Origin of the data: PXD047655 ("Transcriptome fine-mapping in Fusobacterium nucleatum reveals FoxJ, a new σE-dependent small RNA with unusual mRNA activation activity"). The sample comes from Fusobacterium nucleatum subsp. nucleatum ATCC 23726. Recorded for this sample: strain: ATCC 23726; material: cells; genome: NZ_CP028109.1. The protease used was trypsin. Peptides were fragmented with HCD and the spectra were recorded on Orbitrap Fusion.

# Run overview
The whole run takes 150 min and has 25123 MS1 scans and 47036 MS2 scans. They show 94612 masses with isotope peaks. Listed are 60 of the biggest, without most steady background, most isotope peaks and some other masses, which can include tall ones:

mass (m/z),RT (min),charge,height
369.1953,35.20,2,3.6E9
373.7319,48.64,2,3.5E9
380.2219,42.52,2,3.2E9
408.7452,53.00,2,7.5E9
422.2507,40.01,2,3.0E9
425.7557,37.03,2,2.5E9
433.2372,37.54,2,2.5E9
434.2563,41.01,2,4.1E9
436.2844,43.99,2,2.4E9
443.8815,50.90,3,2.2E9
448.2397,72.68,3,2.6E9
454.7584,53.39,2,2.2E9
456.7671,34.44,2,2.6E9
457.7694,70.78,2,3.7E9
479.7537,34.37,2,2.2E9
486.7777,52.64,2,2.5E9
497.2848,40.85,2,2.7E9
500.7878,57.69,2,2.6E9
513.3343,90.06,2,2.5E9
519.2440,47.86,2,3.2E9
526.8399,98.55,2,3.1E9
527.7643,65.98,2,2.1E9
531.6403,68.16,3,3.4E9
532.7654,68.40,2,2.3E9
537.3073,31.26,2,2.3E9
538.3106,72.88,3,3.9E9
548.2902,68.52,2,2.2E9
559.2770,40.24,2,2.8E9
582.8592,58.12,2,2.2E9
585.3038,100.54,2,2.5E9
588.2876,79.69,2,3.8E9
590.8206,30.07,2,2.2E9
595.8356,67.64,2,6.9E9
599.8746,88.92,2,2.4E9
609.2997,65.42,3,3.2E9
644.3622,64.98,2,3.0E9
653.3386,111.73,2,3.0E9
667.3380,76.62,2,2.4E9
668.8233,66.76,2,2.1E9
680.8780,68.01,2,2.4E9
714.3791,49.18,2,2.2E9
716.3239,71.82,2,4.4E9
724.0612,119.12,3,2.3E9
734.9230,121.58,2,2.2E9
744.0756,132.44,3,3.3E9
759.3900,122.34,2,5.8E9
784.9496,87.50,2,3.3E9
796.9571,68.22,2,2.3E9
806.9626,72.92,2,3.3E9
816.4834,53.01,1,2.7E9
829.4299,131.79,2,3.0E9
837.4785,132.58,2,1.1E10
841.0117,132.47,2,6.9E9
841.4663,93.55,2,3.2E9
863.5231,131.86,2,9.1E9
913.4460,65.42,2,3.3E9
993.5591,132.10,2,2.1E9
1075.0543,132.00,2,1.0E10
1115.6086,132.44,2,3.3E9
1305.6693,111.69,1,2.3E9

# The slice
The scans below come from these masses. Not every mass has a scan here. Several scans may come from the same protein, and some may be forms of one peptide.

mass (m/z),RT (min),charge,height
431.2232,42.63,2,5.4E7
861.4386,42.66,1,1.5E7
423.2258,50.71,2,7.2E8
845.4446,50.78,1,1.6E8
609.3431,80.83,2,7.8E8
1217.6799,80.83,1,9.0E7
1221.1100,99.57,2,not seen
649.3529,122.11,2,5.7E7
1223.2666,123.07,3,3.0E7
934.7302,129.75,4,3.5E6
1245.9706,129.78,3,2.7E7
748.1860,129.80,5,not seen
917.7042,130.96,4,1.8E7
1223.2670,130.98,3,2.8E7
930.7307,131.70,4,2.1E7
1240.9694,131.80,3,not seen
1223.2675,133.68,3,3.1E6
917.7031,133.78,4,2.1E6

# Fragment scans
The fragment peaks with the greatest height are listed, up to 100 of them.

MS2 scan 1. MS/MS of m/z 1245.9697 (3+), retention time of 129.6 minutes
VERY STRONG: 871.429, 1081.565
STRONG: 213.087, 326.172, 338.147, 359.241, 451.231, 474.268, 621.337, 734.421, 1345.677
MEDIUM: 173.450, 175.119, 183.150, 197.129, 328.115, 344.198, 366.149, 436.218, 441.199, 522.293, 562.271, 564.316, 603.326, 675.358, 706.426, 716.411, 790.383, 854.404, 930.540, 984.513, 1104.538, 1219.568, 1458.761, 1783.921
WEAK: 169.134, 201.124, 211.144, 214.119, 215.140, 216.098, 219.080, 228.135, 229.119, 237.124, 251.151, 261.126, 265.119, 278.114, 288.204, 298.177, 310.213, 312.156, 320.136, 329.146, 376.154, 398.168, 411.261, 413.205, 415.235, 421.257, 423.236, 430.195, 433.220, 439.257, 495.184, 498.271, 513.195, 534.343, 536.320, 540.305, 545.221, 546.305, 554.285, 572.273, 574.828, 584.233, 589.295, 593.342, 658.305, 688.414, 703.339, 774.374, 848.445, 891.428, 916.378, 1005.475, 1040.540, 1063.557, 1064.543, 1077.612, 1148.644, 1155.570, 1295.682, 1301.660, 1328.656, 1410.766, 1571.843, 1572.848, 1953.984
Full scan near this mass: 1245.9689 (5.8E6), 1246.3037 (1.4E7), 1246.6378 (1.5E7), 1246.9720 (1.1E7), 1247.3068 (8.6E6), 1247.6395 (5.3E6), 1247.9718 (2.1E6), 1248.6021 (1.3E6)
Fragment ions: {"y1 +R": 175.119, "y2 +I": 288.204, "y3 +A": 359.241, "y4 +D": 474.268, "y5 +D": 589.295, "y6 +N": 703.339, "y7 +A": 774.374, "y8 +P": 871.429, "y8²⁺": 436.218, "y9 +I": 984.513, "y10 +P": 1081.565, "y12 +TY": 1345.677, "y13 +I": 1458.761, "y14 +L": 1571.843, "y16 +PD": 1783.921, "b3 +EAH": 338.147, "b4 +L": 451.231, "b5 +L": 564.316, "b6 +G": 621.337, "b7 +I": 734.421, "b9 +PV": 930.540, "b10 +F": 1077.612, "b11 +A": 1148.644, "b11²⁺": 574.828, "b12 +M(ox)": 1295.682, "y5-NH3": 572.273, "y8-NH3": 854.404, "y10-H2O": 1063.557, "y10-NH3": 1064.543, "y12-NH3": 1328.656, "y21-H2O²⁺": 1155.570, "b3-H2O": 320.136, "b4-H2O": 433.220, "b5-H2O": 546.305, "b6-H2O": 603.326, "b7-H2O": 716.411, "a4": 423.236, "a5": 536.320, "a6": 593.342, "a7": 706.426, "int(PV-CO)": 169.134, "int(IP-CO)": 183.150, "int(PV)": 197.129, "int(ID-CO)": 201.124, "int(IP)": 211.144, "int(DP)": 213.087, "int(NV)": 214.119, "int(IT)": 215.140, "int(TN)": 216.098, "int(AM(ox))": 219.080, "int(ID)": 229.119, "int(TY-CO)": 237.124, "int(HL)": 251.151, "int(M(ox)I)": 261.126, "int(TY)": 265.119, "int(IPV)": 310.213, "int(VDP)": 312.156, "int(PDL)": 326.172, "int(DPD)": 328.115, "int(NVD)": 329.146, "int(PVF)": 344.198, "int(FAM(ox))": 366.149, "int(M(ox)ID)": 376.154, "int(PAND)": 398.168, "int(PVFA)": 415.235, "int(HLLG)": 421.257, "int(DTNV)": 430.195, "int(PDLI)": 439.257, "int(DPDL)": 441.199, "int(PANDD)": 513.195, "int(PDLIT)": 540.305, "int(PVFAM(ox))": 562.271, "int(PANDDA)": 584.233, "int(PVFAM(ox)I)": 675.358, "y14 M+1": 1572.848}
Peptide: EAHLLGIPVFAM(ox)IDTNVDPDLITYPIPANDDAIR [high]
Protein: Small ribosomal subunit protein uS2 (rpsB, Q8RIH7)

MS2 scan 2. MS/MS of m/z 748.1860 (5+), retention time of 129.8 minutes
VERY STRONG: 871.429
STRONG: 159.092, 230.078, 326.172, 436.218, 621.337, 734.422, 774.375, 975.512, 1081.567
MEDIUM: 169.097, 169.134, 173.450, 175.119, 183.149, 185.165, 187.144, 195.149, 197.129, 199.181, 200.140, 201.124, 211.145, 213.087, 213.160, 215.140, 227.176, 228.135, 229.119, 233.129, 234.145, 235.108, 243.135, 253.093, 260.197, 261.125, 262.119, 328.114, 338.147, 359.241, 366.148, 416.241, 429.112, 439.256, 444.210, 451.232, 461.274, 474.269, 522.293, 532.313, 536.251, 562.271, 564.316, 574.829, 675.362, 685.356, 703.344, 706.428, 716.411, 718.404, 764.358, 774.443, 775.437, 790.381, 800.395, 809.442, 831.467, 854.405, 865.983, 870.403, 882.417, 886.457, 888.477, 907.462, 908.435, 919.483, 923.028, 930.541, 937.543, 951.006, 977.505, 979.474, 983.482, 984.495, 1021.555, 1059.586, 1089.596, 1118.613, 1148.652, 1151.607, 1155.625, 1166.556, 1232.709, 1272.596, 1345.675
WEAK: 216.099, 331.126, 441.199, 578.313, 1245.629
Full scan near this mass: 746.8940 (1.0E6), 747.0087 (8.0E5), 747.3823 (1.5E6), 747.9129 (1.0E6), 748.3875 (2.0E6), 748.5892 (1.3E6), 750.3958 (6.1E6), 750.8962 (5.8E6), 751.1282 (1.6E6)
Fragment ions: {"y1 +R": 175.119, "y3 +AI": 359.241, "y4 +D": 474.269, "y6 +ND": 703.344, "y7 +A": 774.375, "y8 +P": 871.429, "y8²⁺": 436.218, "y10 +PI": 1081.567, "y12 +TY": 1345.675, "b3 +EAH": 338.147, "b4 +L": 451.232, "b5 +L": 564.316, "b6 +G": 621.337, "b7 +I": 734.422, "b8 +P": 831.467, "b8²⁺": 416.241, "b9 +V": 930.541, "b11 +FA": 1148.652, "b11²⁺": 574.829, "b17²⁺": 919.483, "y8-NH3": 854.405, "b7-H2O": 716.411, "a7": 706.428, "int(PA)": 169.097, "int(PV-CO)": 169.134, "int(IP-CO)": 183.149, "int(IT-CO)": 187.144, "int(PV)": 197.129, "int(LL-CO)": 199.181, "int(ID-CO)": 201.124, "int(IP)": 211.145, "int(DP)": 213.087, "int(IT)": 215.140, "int(TN)": 216.099, "int(LL)": 227.176, "int(ID)": 229.119, "int(ND)": 230.078, "int(YP-CO)": 233.129, "int(YP)": 261.125, "int(PDL)": 326.172, "int(DPD)": 328.114, "int(DTN)": 331.126, "int(FAM(ox))": 366.148, "int(PDLI)": 439.256, "int(DPDL)": 441.199, "int(IDTN)": 444.210, "int(PVFAM(ox))": 562.271}
Peptide: EAHLLGIPVFAM(ox)IDTNVDPDLITYPIPANDDAIR at M+1 [high]
Protein: Small ribosomal subunit protein uS2 (rpsB, Q8RIH7)

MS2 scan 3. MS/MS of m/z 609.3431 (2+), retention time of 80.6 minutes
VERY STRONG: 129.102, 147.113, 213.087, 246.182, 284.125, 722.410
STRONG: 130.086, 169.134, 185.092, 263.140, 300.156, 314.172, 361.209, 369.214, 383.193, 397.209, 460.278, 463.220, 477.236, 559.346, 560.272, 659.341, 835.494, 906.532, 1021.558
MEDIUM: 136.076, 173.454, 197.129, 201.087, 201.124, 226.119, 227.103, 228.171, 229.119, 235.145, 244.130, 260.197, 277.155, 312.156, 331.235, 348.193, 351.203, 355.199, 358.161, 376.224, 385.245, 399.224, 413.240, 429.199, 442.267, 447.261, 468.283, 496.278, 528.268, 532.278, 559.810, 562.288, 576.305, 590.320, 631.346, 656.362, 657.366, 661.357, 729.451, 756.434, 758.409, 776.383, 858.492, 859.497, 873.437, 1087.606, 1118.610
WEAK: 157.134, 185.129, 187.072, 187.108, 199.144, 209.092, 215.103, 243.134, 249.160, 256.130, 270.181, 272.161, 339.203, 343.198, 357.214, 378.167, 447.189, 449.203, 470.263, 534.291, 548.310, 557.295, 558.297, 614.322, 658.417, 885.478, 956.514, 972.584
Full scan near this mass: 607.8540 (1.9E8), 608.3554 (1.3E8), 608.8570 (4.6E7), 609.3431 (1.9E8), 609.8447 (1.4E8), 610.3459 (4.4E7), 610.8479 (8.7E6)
Fragment ions: {"y1 +K": 147.113, "y2 +V": 246.182, "y3 +D": 361.209, "y4 +V": 460.278, "y5 +V": 559.346, "y6 +Y": 722.410, "y7 +I": 835.494, "y8 +A": 906.532, "y9 +D": 1021.558, "y10 +P": 1118.610, "y10²⁺": 559.810, "b2 +VP": 197.129, "b3 +D": 312.156, "b4 +A": 383.193, "b5 +I": 496.278, "b6 +Y": 659.341, "b7 +V": 758.409, "y1-H2O": 129.102, "y1-NH3": 130.086, "y2-H2O": 228.171, "y3-H2O": 343.198, "y4-H2O": 442.267, "a2": 169.134, "a4": 355.199, "a5": 468.283, "a6": 631.346, "int(PDA)": 284.125, "int(DAI)": 300.156, "int(VVD)": 314.172, "int(AIY)": 348.193, "int(IYV)": 376.224, "int(PDAI)": 397.209, "int(VVDV)": 413.240, "int(AIYV)": 447.261, "int(DAIY)": 463.220, "int(YVVD)": 477.236, "int(PDAIY)": 560.272, "imm. Y": 136.076}
Peptide: VPDAIYVVDVK [high]
Protein: Small ribosomal subunit protein uS2 (rpsB, Q8RIH7)
Likely also present: KDIEAVVEALK (2+, m/z 607.85): b2 244.130, y2 260.197, y3 331.235, b3 357.214, b5 557.295, b6 656.362, y6 658.417, y7 729.451, y8 858.492

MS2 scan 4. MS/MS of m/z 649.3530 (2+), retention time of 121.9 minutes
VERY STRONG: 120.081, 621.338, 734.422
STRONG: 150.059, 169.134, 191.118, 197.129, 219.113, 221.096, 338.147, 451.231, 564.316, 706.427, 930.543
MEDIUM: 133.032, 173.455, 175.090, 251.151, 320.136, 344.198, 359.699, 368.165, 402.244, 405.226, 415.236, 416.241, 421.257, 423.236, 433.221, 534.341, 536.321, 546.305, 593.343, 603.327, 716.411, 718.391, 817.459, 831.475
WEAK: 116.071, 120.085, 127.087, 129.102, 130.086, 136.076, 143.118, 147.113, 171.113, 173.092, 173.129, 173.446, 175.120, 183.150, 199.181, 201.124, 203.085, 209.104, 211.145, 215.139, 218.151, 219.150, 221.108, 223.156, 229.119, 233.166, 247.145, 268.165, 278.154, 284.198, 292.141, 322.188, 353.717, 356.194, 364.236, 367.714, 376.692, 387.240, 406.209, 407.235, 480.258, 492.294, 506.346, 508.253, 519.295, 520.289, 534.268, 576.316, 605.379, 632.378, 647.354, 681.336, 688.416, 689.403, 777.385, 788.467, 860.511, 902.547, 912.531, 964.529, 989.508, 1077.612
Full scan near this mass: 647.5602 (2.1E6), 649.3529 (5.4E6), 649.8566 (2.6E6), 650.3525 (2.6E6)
Relative to scan 1, the neutral mass is about 2438.20 Da lighter. The peaks in common include scan 1's b3, b4, b5, b6, b7, b9 and b10.
Fragment ions: {"y1 +M": 150.059, "y2 +A": 221.096, "y3 +F": 368.165, "b3 +EAH": 338.147, "b4 +L": 451.231, "b5 +L": 564.316, "b6 +G": 621.338, "b7 +I": 734.422, "b7²⁺": 367.714, "b8 +P": 831.475, "b8²⁺": 416.241, "b9 +V": 930.543, "b10 +F": 1077.612, "y2-H2O": 203.085, "b3-H2O": 320.136, "b4-H2O": 433.221, "b5-H2O": 546.305, "b6-H2O": 603.327, "b7-H2O": 716.411, "b8-H2O²⁺": 407.235, "b9-H2O": 912.531, "a2": 173.092, "a4": 423.236, "a5": 536.321, "a6": 593.343, "a7": 706.427, "a9": 902.547, "int(LG-CO)": 143.118, "int(PV-CO)": 169.134, "int(LG)": 171.113, "int(IP-CO)": 183.150, "int(FA-CO)": 191.118, "int(PV)": 197.129, "int(AH)": 209.104, "int(IP)": 211.145, "int(FA)": 219.113, "int(VF-CO)": 219.150, "int(HL-CO)": 223.156, "int(VF)": 247.145, "int(HL)": 251.151, "int(GIP)": 268.165, "int(LLG)": 284.198, "int(AHL)": 322.188, "int(PVF)": 344.198, "int(HLL)": 364.236, "int(PVFA)": 415.236, "int(HLLG)": 421.257, "imm. F": 120.081}
Peptide: EAHLLGIPVFAM [high]
Protein: Small ribosomal subunit protein uS2 (rpsB, Q8RIH7)

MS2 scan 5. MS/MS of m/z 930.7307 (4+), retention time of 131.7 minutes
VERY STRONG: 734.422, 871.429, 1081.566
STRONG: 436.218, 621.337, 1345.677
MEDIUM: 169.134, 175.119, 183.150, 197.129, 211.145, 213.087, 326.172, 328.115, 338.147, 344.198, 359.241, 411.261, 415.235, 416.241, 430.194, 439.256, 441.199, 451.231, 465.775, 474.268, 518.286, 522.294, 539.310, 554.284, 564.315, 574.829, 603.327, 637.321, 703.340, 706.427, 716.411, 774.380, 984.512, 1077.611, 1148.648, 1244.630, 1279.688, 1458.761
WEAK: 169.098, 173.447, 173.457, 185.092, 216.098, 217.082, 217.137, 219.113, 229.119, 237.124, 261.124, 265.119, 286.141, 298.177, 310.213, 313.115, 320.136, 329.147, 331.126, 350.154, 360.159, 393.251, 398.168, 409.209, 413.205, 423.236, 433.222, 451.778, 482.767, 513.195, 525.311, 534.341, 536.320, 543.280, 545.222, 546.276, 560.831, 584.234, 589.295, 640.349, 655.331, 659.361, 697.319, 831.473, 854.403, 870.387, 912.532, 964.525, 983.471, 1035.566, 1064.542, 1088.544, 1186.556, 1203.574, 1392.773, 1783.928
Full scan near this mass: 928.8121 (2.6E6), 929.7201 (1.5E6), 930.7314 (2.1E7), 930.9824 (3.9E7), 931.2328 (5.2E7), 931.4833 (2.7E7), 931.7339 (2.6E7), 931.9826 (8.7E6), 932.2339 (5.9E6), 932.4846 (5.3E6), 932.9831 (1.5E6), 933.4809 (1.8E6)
Compared with scan 1, the neutral mass is about 15.99 Da lighter. Recurring here: scan 1's y7, y8, y8²⁺, y9, y10, y12, y13 and y16. Shifted by that mass: scan 1's b12 to 1279.688.
Fragment ions: {"y1 +R": 175.119, "y3 +AI": 359.241, "y4 +D": 474.268, "y5 +D": 589.295, "y6 +N": 703.340, "y7 +A": 774.380, "y8 +P": 871.429, "y8²⁺": 436.218, "y9 +I": 984.512, "y10 +P": 1081.566, "y11 +Y": 1244.630, "y12 +T": 1345.677, "y13 +I": 1458.761, "y16 +PDL": 1783.928, "b3 +EAH": 338.147, "b4 +L": 451.231, "b5 +L": 564.315, "b6 +G": 621.337, "b7 +I": 734.422, "b8 +P": 831.473, "b8²⁺": 416.241, "b9²⁺ +V": 465.775, "b10 +F": 1077.611, "b10²⁺": 539.310, "b11 +A": 1148.648, "b11²⁺": 574.829, "b12 +M": 1279.688, "b12²⁺": 640.349, "b13 +I": 1392.773, "y8-NH3": 854.403, "y10-NH3": 1064.542, "b3-H2O": 320.136, "b4-H2O": 433.222, "b6-H2O": 603.327, "b7-H2O": 716.411, "b9-H2O": 912.532, "a4": 423.236, "a5": 536.320, "a7": 706.427, "int(PA)": 169.098, "int(PV-CO)": 169.134, "int(IP-CO)": 183.150, "int(DP-CO)": 185.092, "int(PV)": 197.129, "int(IP)": 211.145, "int(DP)": 213.087, "int(TN)": 216.098, "int(DT)": 217.082, "int(FA)": 219.113, "int(ID)": 229.119, "int(TY-CO)": 237.124, "int(YP)": 261.124, "int(TY)": 265.119, "int(IPV)": 310.213, "int(DTN-H2O)": 313.115, "int(PDL)": 326.172, "int(DPD)": 328.115, "int(NVD)": 329.147, "int(DTN)": 331.126, "int(PVF)": 344.198, "int(FAM)": 350.154, "int(MID)": 360.159, "int(PAND)": 398.168, "int(PVFA)": 415.235, "int(DTNV)": 430.194, "int(PDLI)": 439.256, "int(DPDL)": 441.199, "int(PANDD)": 513.195, "int(PVFAM)": 546.276, "int(PANDDA)": 584.234, "int(PVFAMI)": 659.361}
Peptide: EAHLLGIPVFAMIDTNVDPDLITYPIPANDDAIR [high]
Protein: Small ribosomal subunit protein uS2 (rpsB, Q8RIH7)

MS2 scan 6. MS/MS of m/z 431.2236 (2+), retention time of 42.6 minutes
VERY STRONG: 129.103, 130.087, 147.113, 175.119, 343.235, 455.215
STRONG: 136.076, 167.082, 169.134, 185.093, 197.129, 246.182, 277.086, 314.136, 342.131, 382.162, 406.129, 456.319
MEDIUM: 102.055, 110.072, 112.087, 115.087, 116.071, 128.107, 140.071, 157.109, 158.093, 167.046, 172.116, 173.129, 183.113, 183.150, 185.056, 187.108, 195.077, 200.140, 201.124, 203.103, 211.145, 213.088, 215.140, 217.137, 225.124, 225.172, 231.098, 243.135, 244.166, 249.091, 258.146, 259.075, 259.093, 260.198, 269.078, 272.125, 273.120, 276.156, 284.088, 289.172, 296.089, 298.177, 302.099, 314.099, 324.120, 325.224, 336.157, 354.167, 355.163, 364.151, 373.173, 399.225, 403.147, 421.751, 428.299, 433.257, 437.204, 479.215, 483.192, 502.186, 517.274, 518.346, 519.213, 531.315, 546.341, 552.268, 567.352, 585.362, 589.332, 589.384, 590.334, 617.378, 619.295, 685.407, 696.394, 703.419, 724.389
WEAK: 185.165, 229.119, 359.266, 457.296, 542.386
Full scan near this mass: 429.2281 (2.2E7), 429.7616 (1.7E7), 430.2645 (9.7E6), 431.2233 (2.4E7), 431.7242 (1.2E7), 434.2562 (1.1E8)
Fragment ions: {"y1 +K": 147.113, "y2 +V": 246.182, "y3 +P": 343.235, "y4 +L": 456.319, "y5 +E": 585.362, "b2 +M(ox)E": 277.086, "b3 +E": 406.129, "b4 +L": 519.213, "y1-H2O": 129.103, "y1-NH3": 130.087, "y3-H2O": 325.224, "y5-H2O": 567.352, "y6-H2O": 696.394, "b2-CH4SO": 213.088, "b2-H2O": 259.075, "b3-CH4SO": 342.131, "b4-CH4SO": 455.215, "b5-CH4SO": 552.268, "a2": 249.091, "parent-CH4SO²⁺": 399.225, "imm. E": 102.055}
Peptide: M(ox)EELPVK [high]
Protein: Small ribosomal subunit protein uS2 (rpsB, Q8RIH7)

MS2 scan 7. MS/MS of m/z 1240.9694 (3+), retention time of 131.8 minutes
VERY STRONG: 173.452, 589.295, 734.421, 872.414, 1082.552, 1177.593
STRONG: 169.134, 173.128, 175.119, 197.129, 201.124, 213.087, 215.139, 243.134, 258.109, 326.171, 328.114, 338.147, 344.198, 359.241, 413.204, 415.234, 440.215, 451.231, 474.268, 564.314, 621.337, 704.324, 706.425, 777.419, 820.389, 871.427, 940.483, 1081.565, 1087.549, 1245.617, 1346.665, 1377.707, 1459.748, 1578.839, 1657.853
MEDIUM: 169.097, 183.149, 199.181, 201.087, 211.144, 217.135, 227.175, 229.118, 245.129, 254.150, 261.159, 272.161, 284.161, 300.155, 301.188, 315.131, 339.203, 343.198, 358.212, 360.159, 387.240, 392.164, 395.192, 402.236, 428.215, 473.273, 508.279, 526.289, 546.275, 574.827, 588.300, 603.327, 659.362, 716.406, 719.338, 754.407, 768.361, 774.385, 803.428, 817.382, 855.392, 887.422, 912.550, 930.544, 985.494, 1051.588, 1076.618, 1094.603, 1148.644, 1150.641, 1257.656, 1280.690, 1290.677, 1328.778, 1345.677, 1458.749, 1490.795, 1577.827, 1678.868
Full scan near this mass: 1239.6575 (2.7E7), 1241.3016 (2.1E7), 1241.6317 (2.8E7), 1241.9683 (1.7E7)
Relative to scan 5, this peptide measures about 0.99 Da heavier. Recurring here: scan 5's b6, b7, b11, b11²⁺, y1, y3, y4 and y5. Shifted by that mass: scan 5's y6 to 704.324, y8 to 872.414, y9 to 985.494, y10 to 1082.552, y11 to 1245.617.
Fragment ions: {"y1 +R": 175.119, "y3 +AI": 359.241, "y4 +D": 474.268, "y5 +D": 589.295, "y6 +N(deam)": 704.324, "y8 +PA": 872.414, "y9 +I": 985.494, "y10 +P": 1082.552, "y11 +Y": 1245.617, "y12 +T": 1346.665, "y13 +I": 1459.748, "b2 +EA": 201.087, "b3 +H": 338.147, "b4 +L": 451.231, "b5 +L": 564.314, "b6 +G": 621.337, "b7 +I": 734.421, "b9 +PV": 930.544, "b11 +FA": 1148.644, "b11²⁺": 574.827, "b14²⁺ +MID": 754.407, "y8-NH3": 855.392, "b6-H2O": 603.327, "b7-H2O": 716.406, "a7": 706.425, "int(DAI)": 300.155, "int(PDL)": 326.171, "int(DPD)": 328.114, "int(PVF)": 344.198, "int(MID)": 360.159, "int(PVFA)": 415.234, "int(PVFAM)": 546.275, "int(PVFAMI)": 659.362}
Peptide: EAHLLGIPVFAMIDTNVDPDLITYPIPAN(deam)DDAIR [high]
Protein: Small ribosomal subunit protein uS2 (rpsB, Q8RIH7)

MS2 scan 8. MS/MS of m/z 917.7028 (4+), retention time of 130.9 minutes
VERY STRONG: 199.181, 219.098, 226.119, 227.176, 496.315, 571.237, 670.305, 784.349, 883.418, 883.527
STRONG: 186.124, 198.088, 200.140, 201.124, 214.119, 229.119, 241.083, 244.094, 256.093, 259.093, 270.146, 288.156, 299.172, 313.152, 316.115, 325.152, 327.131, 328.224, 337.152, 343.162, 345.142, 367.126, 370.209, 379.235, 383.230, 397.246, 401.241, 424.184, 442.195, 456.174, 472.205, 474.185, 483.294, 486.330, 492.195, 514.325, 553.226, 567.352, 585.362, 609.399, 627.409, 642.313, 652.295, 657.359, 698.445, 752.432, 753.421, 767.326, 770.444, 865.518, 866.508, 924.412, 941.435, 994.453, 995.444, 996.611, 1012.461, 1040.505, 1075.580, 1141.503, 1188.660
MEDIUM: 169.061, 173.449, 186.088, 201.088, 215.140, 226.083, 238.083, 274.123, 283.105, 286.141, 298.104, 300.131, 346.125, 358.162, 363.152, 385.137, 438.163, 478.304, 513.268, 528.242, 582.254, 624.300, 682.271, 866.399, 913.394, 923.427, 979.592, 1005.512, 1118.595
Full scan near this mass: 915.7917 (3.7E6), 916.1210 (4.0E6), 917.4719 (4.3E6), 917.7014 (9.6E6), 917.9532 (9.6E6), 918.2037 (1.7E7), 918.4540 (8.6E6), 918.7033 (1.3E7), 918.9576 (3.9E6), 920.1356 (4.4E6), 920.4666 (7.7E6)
Fragment ions: {"y2 +AE": 219.098, "y4 +GS": 363.152, "y5 +E": 492.195, "b2 +LI": 227.176, "b3 +T": 328.224, "b5 +SV": 514.325, "b6 +I": 627.409, "b7 +A": 698.445, "b9 +NA": 883.527, "b10 +I": 996.611, "y2-H2O": 201.088, "y4-H2O": 345.142, "y5-H2O": 474.185, "b4-H2O": 397.246, "b5-H2O": 496.315, "b6-H2O": 609.399, "b9-H2O": 865.518, "b9-NH3": 866.508, "b10-NH3": 979.592, "a2": 199.181, "a5": 486.330, "int(TSV-H2O)": 270.146, "int(VEG)": 286.141, "int(TSV)": 288.156, "int(EEG-H2O)": 298.104, "int(IAN)": 299.172, "int(GNQ)": 300.131, "int(PQS)": 313.152, "int(EEG)": 316.115, "int(ENV-H2O)": 325.152, "int(ENV)": 343.162, "int(SEE)": 346.125, "int(EEV)": 358.162, "int(IANA)": 370.209, "int(ITSV)": 401.241, "int(EPQS)": 442.195, "int(ENVE)": 472.205, "int(PQSEE)": 571.237, "int(PQSEEV)": 670.305}
Peptide: LITSVIANAIVEGNQGIENVEPQSEEVNVEEGSAE [fairly high]
Protein: Small ribosomal subunit protein uS2 (rpsB, Q8RIH7)

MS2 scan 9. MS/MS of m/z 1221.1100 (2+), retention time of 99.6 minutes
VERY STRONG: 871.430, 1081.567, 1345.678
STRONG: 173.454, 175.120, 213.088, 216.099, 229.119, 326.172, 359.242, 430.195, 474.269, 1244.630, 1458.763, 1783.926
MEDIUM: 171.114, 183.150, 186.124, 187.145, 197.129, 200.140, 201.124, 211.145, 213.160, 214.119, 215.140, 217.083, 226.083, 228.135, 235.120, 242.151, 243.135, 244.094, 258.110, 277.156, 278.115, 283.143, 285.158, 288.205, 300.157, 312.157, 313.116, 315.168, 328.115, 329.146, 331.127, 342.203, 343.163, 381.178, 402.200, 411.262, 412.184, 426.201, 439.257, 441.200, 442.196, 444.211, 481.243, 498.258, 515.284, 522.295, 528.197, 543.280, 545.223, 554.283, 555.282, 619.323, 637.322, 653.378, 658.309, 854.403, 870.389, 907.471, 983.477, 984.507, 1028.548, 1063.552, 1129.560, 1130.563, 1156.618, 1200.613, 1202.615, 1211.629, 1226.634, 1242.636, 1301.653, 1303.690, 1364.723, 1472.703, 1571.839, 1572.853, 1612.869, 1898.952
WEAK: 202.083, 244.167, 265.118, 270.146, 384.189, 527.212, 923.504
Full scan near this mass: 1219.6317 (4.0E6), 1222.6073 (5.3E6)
Against scan 5, the neutral mass is about 1278.69 Da lighter. Shared peaks include scan 5's y4, y8, y9, y10, y11, y12, y13 and y16.
Fragment ions: {"y1 +R": 175.120, "y2 +I": 288.205, "y3 +A": 359.242, "y4 +D": 474.269, "y8": 871.430, "y9 +I": 984.507, "y10 +P": 1081.567, "y11 +Y": 1244.630, "y12 +T": 1345.678, "y13 +I": 1458.763, "y14 +L": 1571.839, "y16 +PD": 1783.926, "y17 +D": 1898.952, "b2 +ID": 229.119, "b4 +TN": 444.211, "b5 +V": 543.280, "b6 +D": 658.309, "b8 +PD": 870.389, "b9 +L": 983.477, "y8-NH3": 854.403, "y10-H2O": 1063.552, "b3-H2O": 312.157, "b4-H2O": 426.201, "a2": 201.124, "a5": 515.284, "int(PI-CO)": 183.150, "int(NV-CO)": 186.124, "int(IT-CO)": 187.145, "int(IT-H2O)": 197.129, "int(PI)": 211.145, "int(DP)": 213.088, "int(NV)": 214.119, "int(IT)": 215.140, "int(TN)": 216.099, "int(DT)": 217.083, "int(TY)": 265.118, "int(PAN)": 283.143, "int(DAI)": 300.157, "int(DTN-H2O)": 313.116, "int(TNV)": 315.168, "int(PDL)": 326.172, "int(DPD)": 328.115, "int(NVD)": 329.146, "int(DTN)": 331.127, "int(DLI)": 342.203, "int(DTNV)": 430.195, "int(PDLI)": 439.257, "int(DPDL)": 441.200, "y14 M+1": 1572.853}
Peptide: IDTNVDPDLITYPIPANDDAIR [high]
Protein: Small ribosomal subunit protein uS2 (rpsB, Q8RIH7)

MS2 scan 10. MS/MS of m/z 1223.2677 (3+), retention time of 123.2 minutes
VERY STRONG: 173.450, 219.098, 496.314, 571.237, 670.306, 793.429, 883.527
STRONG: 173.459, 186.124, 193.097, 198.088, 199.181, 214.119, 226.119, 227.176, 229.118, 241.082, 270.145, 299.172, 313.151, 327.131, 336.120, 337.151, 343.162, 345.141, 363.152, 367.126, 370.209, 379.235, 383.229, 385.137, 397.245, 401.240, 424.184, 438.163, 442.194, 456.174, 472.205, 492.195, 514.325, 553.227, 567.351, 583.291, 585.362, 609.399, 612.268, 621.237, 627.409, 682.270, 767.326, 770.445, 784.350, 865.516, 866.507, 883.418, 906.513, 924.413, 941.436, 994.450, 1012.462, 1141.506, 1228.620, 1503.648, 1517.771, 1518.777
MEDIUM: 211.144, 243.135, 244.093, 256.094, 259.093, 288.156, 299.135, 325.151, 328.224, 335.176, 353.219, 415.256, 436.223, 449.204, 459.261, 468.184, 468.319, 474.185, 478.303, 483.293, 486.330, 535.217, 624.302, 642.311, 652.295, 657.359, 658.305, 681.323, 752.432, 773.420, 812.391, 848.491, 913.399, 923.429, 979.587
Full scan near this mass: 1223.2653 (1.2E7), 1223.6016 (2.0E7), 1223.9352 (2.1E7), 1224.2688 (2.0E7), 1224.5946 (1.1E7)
Same neutral mass as scan 8, in a different charge state, but 8 min earlier. The peaks in common include scan 8's b2, b3, b5, b6, b9, y2, y4 and y5.
Fragment ions: {"y2 +AE": 219.098, "y4 +GS": 363.152, "y5 +E": 492.195, "y6 +E": 621.237, "y14": 1503.648, "b2 +LI": 227.176, "b3 +T": 328.224, "b4 +S": 415.256, "b5 +V": 514.325, "b6 +I": 627.409, "b9 +ANA": 883.527, "y4-H2O": 345.141, "y5-H2O": 474.185, "b4-H2O": 397.245, "b5-H2O": 496.314, "b6-H2O": 609.399, "b9-H2O": 865.516, "b9-NH3": 866.507, "b10-NH3": 979.587, "a2": 199.181, "a5": 486.330, "int(TSV-H2O)": 270.145, "int(TSV)": 288.156, "int(IAN)": 299.172, "int(PQS)": 313.151, "int(ENV-H2O)": 325.151, "int(ENV)": 343.162, "int(IANA)": 370.209, "int(ITSV)": 401.240, "int(EPQS)": 442.194, "int(ENVE)": 472.205, "int(PQSEE)": 571.237, "int(PQSEEV)": 670.306}
Peptide: LITSVIANAIVEGNQGIENVEPQSEEVNVEEGSAE [fairly high]
Protein: Small ribosomal subunit protein uS2 (rpsB, Q8RIH7)

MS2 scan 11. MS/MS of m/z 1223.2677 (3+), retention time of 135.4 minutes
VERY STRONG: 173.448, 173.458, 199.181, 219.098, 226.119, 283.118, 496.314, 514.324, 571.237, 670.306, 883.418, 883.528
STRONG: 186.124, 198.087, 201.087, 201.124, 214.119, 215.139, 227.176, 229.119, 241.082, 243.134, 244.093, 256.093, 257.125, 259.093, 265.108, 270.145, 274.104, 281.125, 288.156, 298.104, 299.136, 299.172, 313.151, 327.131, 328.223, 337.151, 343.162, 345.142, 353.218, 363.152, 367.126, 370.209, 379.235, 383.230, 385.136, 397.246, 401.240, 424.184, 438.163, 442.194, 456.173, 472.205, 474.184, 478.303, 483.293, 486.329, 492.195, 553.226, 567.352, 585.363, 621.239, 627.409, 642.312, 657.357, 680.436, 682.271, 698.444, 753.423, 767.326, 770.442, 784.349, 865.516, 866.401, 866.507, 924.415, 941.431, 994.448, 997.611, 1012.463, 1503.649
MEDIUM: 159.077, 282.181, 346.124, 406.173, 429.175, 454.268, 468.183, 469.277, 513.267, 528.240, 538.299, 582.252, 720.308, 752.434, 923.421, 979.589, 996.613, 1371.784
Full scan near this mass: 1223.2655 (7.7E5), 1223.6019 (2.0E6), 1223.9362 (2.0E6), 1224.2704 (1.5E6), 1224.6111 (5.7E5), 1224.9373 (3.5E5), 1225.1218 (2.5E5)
The same precursor as scan 10, but 12 min later. The peaks in common include scan 10's b5, b6, b9, y2, y4, y5, y6 and y14.
Fragment ions: {"y2 +AE": 219.098, "y4 +GS": 363.152, "y5 +E": 492.195, "y6 +E": 621.239, "y7 +V": 720.308, "y14": 1503.649, "b2 +LI": 227.176, "b3 +T": 328.223, "b5 +SV": 514.324, "b6 +I": 627.409, "b7 +A": 698.444, "b9 +NA": 883.528, "b10 +I": 996.613, "y2-H2O": 201.087, "y4-H2O": 345.142, "y5-H2O": 474.184, "b4-H2O": 397.246, "b5-H2O": 496.314, "b7-H2O": 680.436, "b9-H2O": 865.516, "b9-NH3": 866.507, "b10-NH3": 979.589, "a2": 199.181, "a5": 486.329, "int(EGS-H2O)": 256.093, "int(ANA)": 257.125, "int(TSV-H2O)": 270.145, "int(EGS)": 274.104, "int(TSV)": 288.156, "int(IAN)": 299.172, "int(PQS)": 313.151, "int(ENV)": 343.162, "int(SEE)": 346.124, "int(IANA)": 370.209, "int(ITSV)": 401.240, "int(EGNQ)": 429.175, "int(EPQS)": 442.194, "int(ENVE)": 472.205, "int(PQSEE)": 571.237, "int(PQSEEV)": 670.306, "b10 M+1": 997.611}
Peptide: LITSVIANAIVEGNQGIENVEPQSEEVNVEEGSAE [fairly high]
Protein: Small ribosomal subunit protein uS2 (rpsB, Q8RIH7)

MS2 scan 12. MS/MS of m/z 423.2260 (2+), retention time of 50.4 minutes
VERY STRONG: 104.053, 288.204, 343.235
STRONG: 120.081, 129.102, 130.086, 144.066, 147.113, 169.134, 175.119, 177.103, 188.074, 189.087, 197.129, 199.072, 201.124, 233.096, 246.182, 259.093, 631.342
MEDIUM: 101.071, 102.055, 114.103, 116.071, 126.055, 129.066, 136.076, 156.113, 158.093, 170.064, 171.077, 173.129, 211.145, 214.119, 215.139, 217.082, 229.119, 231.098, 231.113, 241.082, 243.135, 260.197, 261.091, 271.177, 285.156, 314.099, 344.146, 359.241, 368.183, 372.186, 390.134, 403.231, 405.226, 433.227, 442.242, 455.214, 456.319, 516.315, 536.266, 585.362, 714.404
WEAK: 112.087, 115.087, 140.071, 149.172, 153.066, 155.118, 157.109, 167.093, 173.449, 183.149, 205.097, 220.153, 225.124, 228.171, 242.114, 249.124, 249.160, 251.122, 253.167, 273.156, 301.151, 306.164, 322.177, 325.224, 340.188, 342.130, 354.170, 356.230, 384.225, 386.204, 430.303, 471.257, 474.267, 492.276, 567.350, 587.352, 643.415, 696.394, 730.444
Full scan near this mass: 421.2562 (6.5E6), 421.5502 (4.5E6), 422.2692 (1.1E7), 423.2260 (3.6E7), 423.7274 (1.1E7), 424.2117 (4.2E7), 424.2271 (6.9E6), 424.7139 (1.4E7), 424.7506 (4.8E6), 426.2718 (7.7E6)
Against scan 6, this peptide measures about 16.00 Da lighter. Recurring here: that scan's y1, y2, y3, y4 and y5. Shifted by that mass: that scan's b2 to 261.091, b3 to 390.134.
Fragment ions: {"y1 +K": 147.113, "y2 +V": 246.182, "y3 +P": 343.235, "y4 +L": 456.319, "y5 +E": 585.362, "y6 +E": 714.404, "b2 +ME": 261.091, "b3 +E": 390.134, "y1-H2O": 129.102, "y1-NH3": 130.086, "y2-H2O": 228.171, "y3-H2O": 325.224, "y5-H2O": 567.350, "y6-H2O": 696.394, "a2": 233.096, "int(ELP-H2O)": 322.177, "int(ELP)": 340.188, "imm. E": 102.055, "imm. M": 104.053}
Peptide: MEELPVK [high]
Protein: Small ribosomal subunit protein uS2 (rpsB, Q8RIH7)

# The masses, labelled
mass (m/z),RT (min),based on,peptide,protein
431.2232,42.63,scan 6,M(ox)EELPVK,rpsB
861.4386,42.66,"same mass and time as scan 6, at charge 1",M(ox)EELPVK,rpsB
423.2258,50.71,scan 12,MEELPVK,rpsB
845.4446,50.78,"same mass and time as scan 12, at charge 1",MEELPVK,rpsB
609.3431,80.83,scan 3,VPDAIYVVDVK,rpsB
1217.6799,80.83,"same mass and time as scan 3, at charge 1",VPDAIYVVDVK,rpsB
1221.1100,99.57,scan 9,IDTNVDPDLITYPIPANDDAIR,rpsB
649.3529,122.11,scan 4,EAHLLGIPVFAM,rpsB
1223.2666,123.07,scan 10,LITSVIANAIVEGNQGIENVEPQSEEVNVEEGSAE,rpsB
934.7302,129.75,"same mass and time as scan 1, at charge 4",EAHLLGIPVFAM(ox)IDTNVDPDLITYPIPANDDAIR,rpsB
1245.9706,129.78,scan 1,EAHLLGIPVFAM(ox)IDTNVDPDLITYPIPANDDAIR,rpsB
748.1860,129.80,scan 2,EAHLLGIPVFAM(ox)IDTNVDPDLITYPIPANDDAIR at M+1,rpsB
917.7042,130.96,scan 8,LITSVIANAIVEGNQGIENVEPQSEEVNVEEGSAE,rpsB
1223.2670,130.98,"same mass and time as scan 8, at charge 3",LITSVIANAIVEGNQGIENVEPQSEEVNVEEGSAE,rpsB
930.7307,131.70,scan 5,EAHLLGIPVFAMIDTNVDPDLITYPIPANDDAIR,rpsB
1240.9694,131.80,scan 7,EAHLLGIPVFAMIDTNVDPDLITYPIPAN(deam)DDAIR,rpsB
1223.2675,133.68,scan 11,LITSVIANAIVEGNQGIENVEPQSEEVNVEEGSAE,rpsB
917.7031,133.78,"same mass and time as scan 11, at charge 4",LITSVIANAIVEGNQGIENVEPQSEEVNVEEGSAE,rpsB

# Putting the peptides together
- Scans 1, 2, 3, 4, 5, 6, 7, 8, 9, 10, 11 and 12: 6 peptides of Small ribosomal subunit protein uS2 (rpsB, Q8RIH7). These scans cover residues 158-209 and 213-247 of its 247 residues.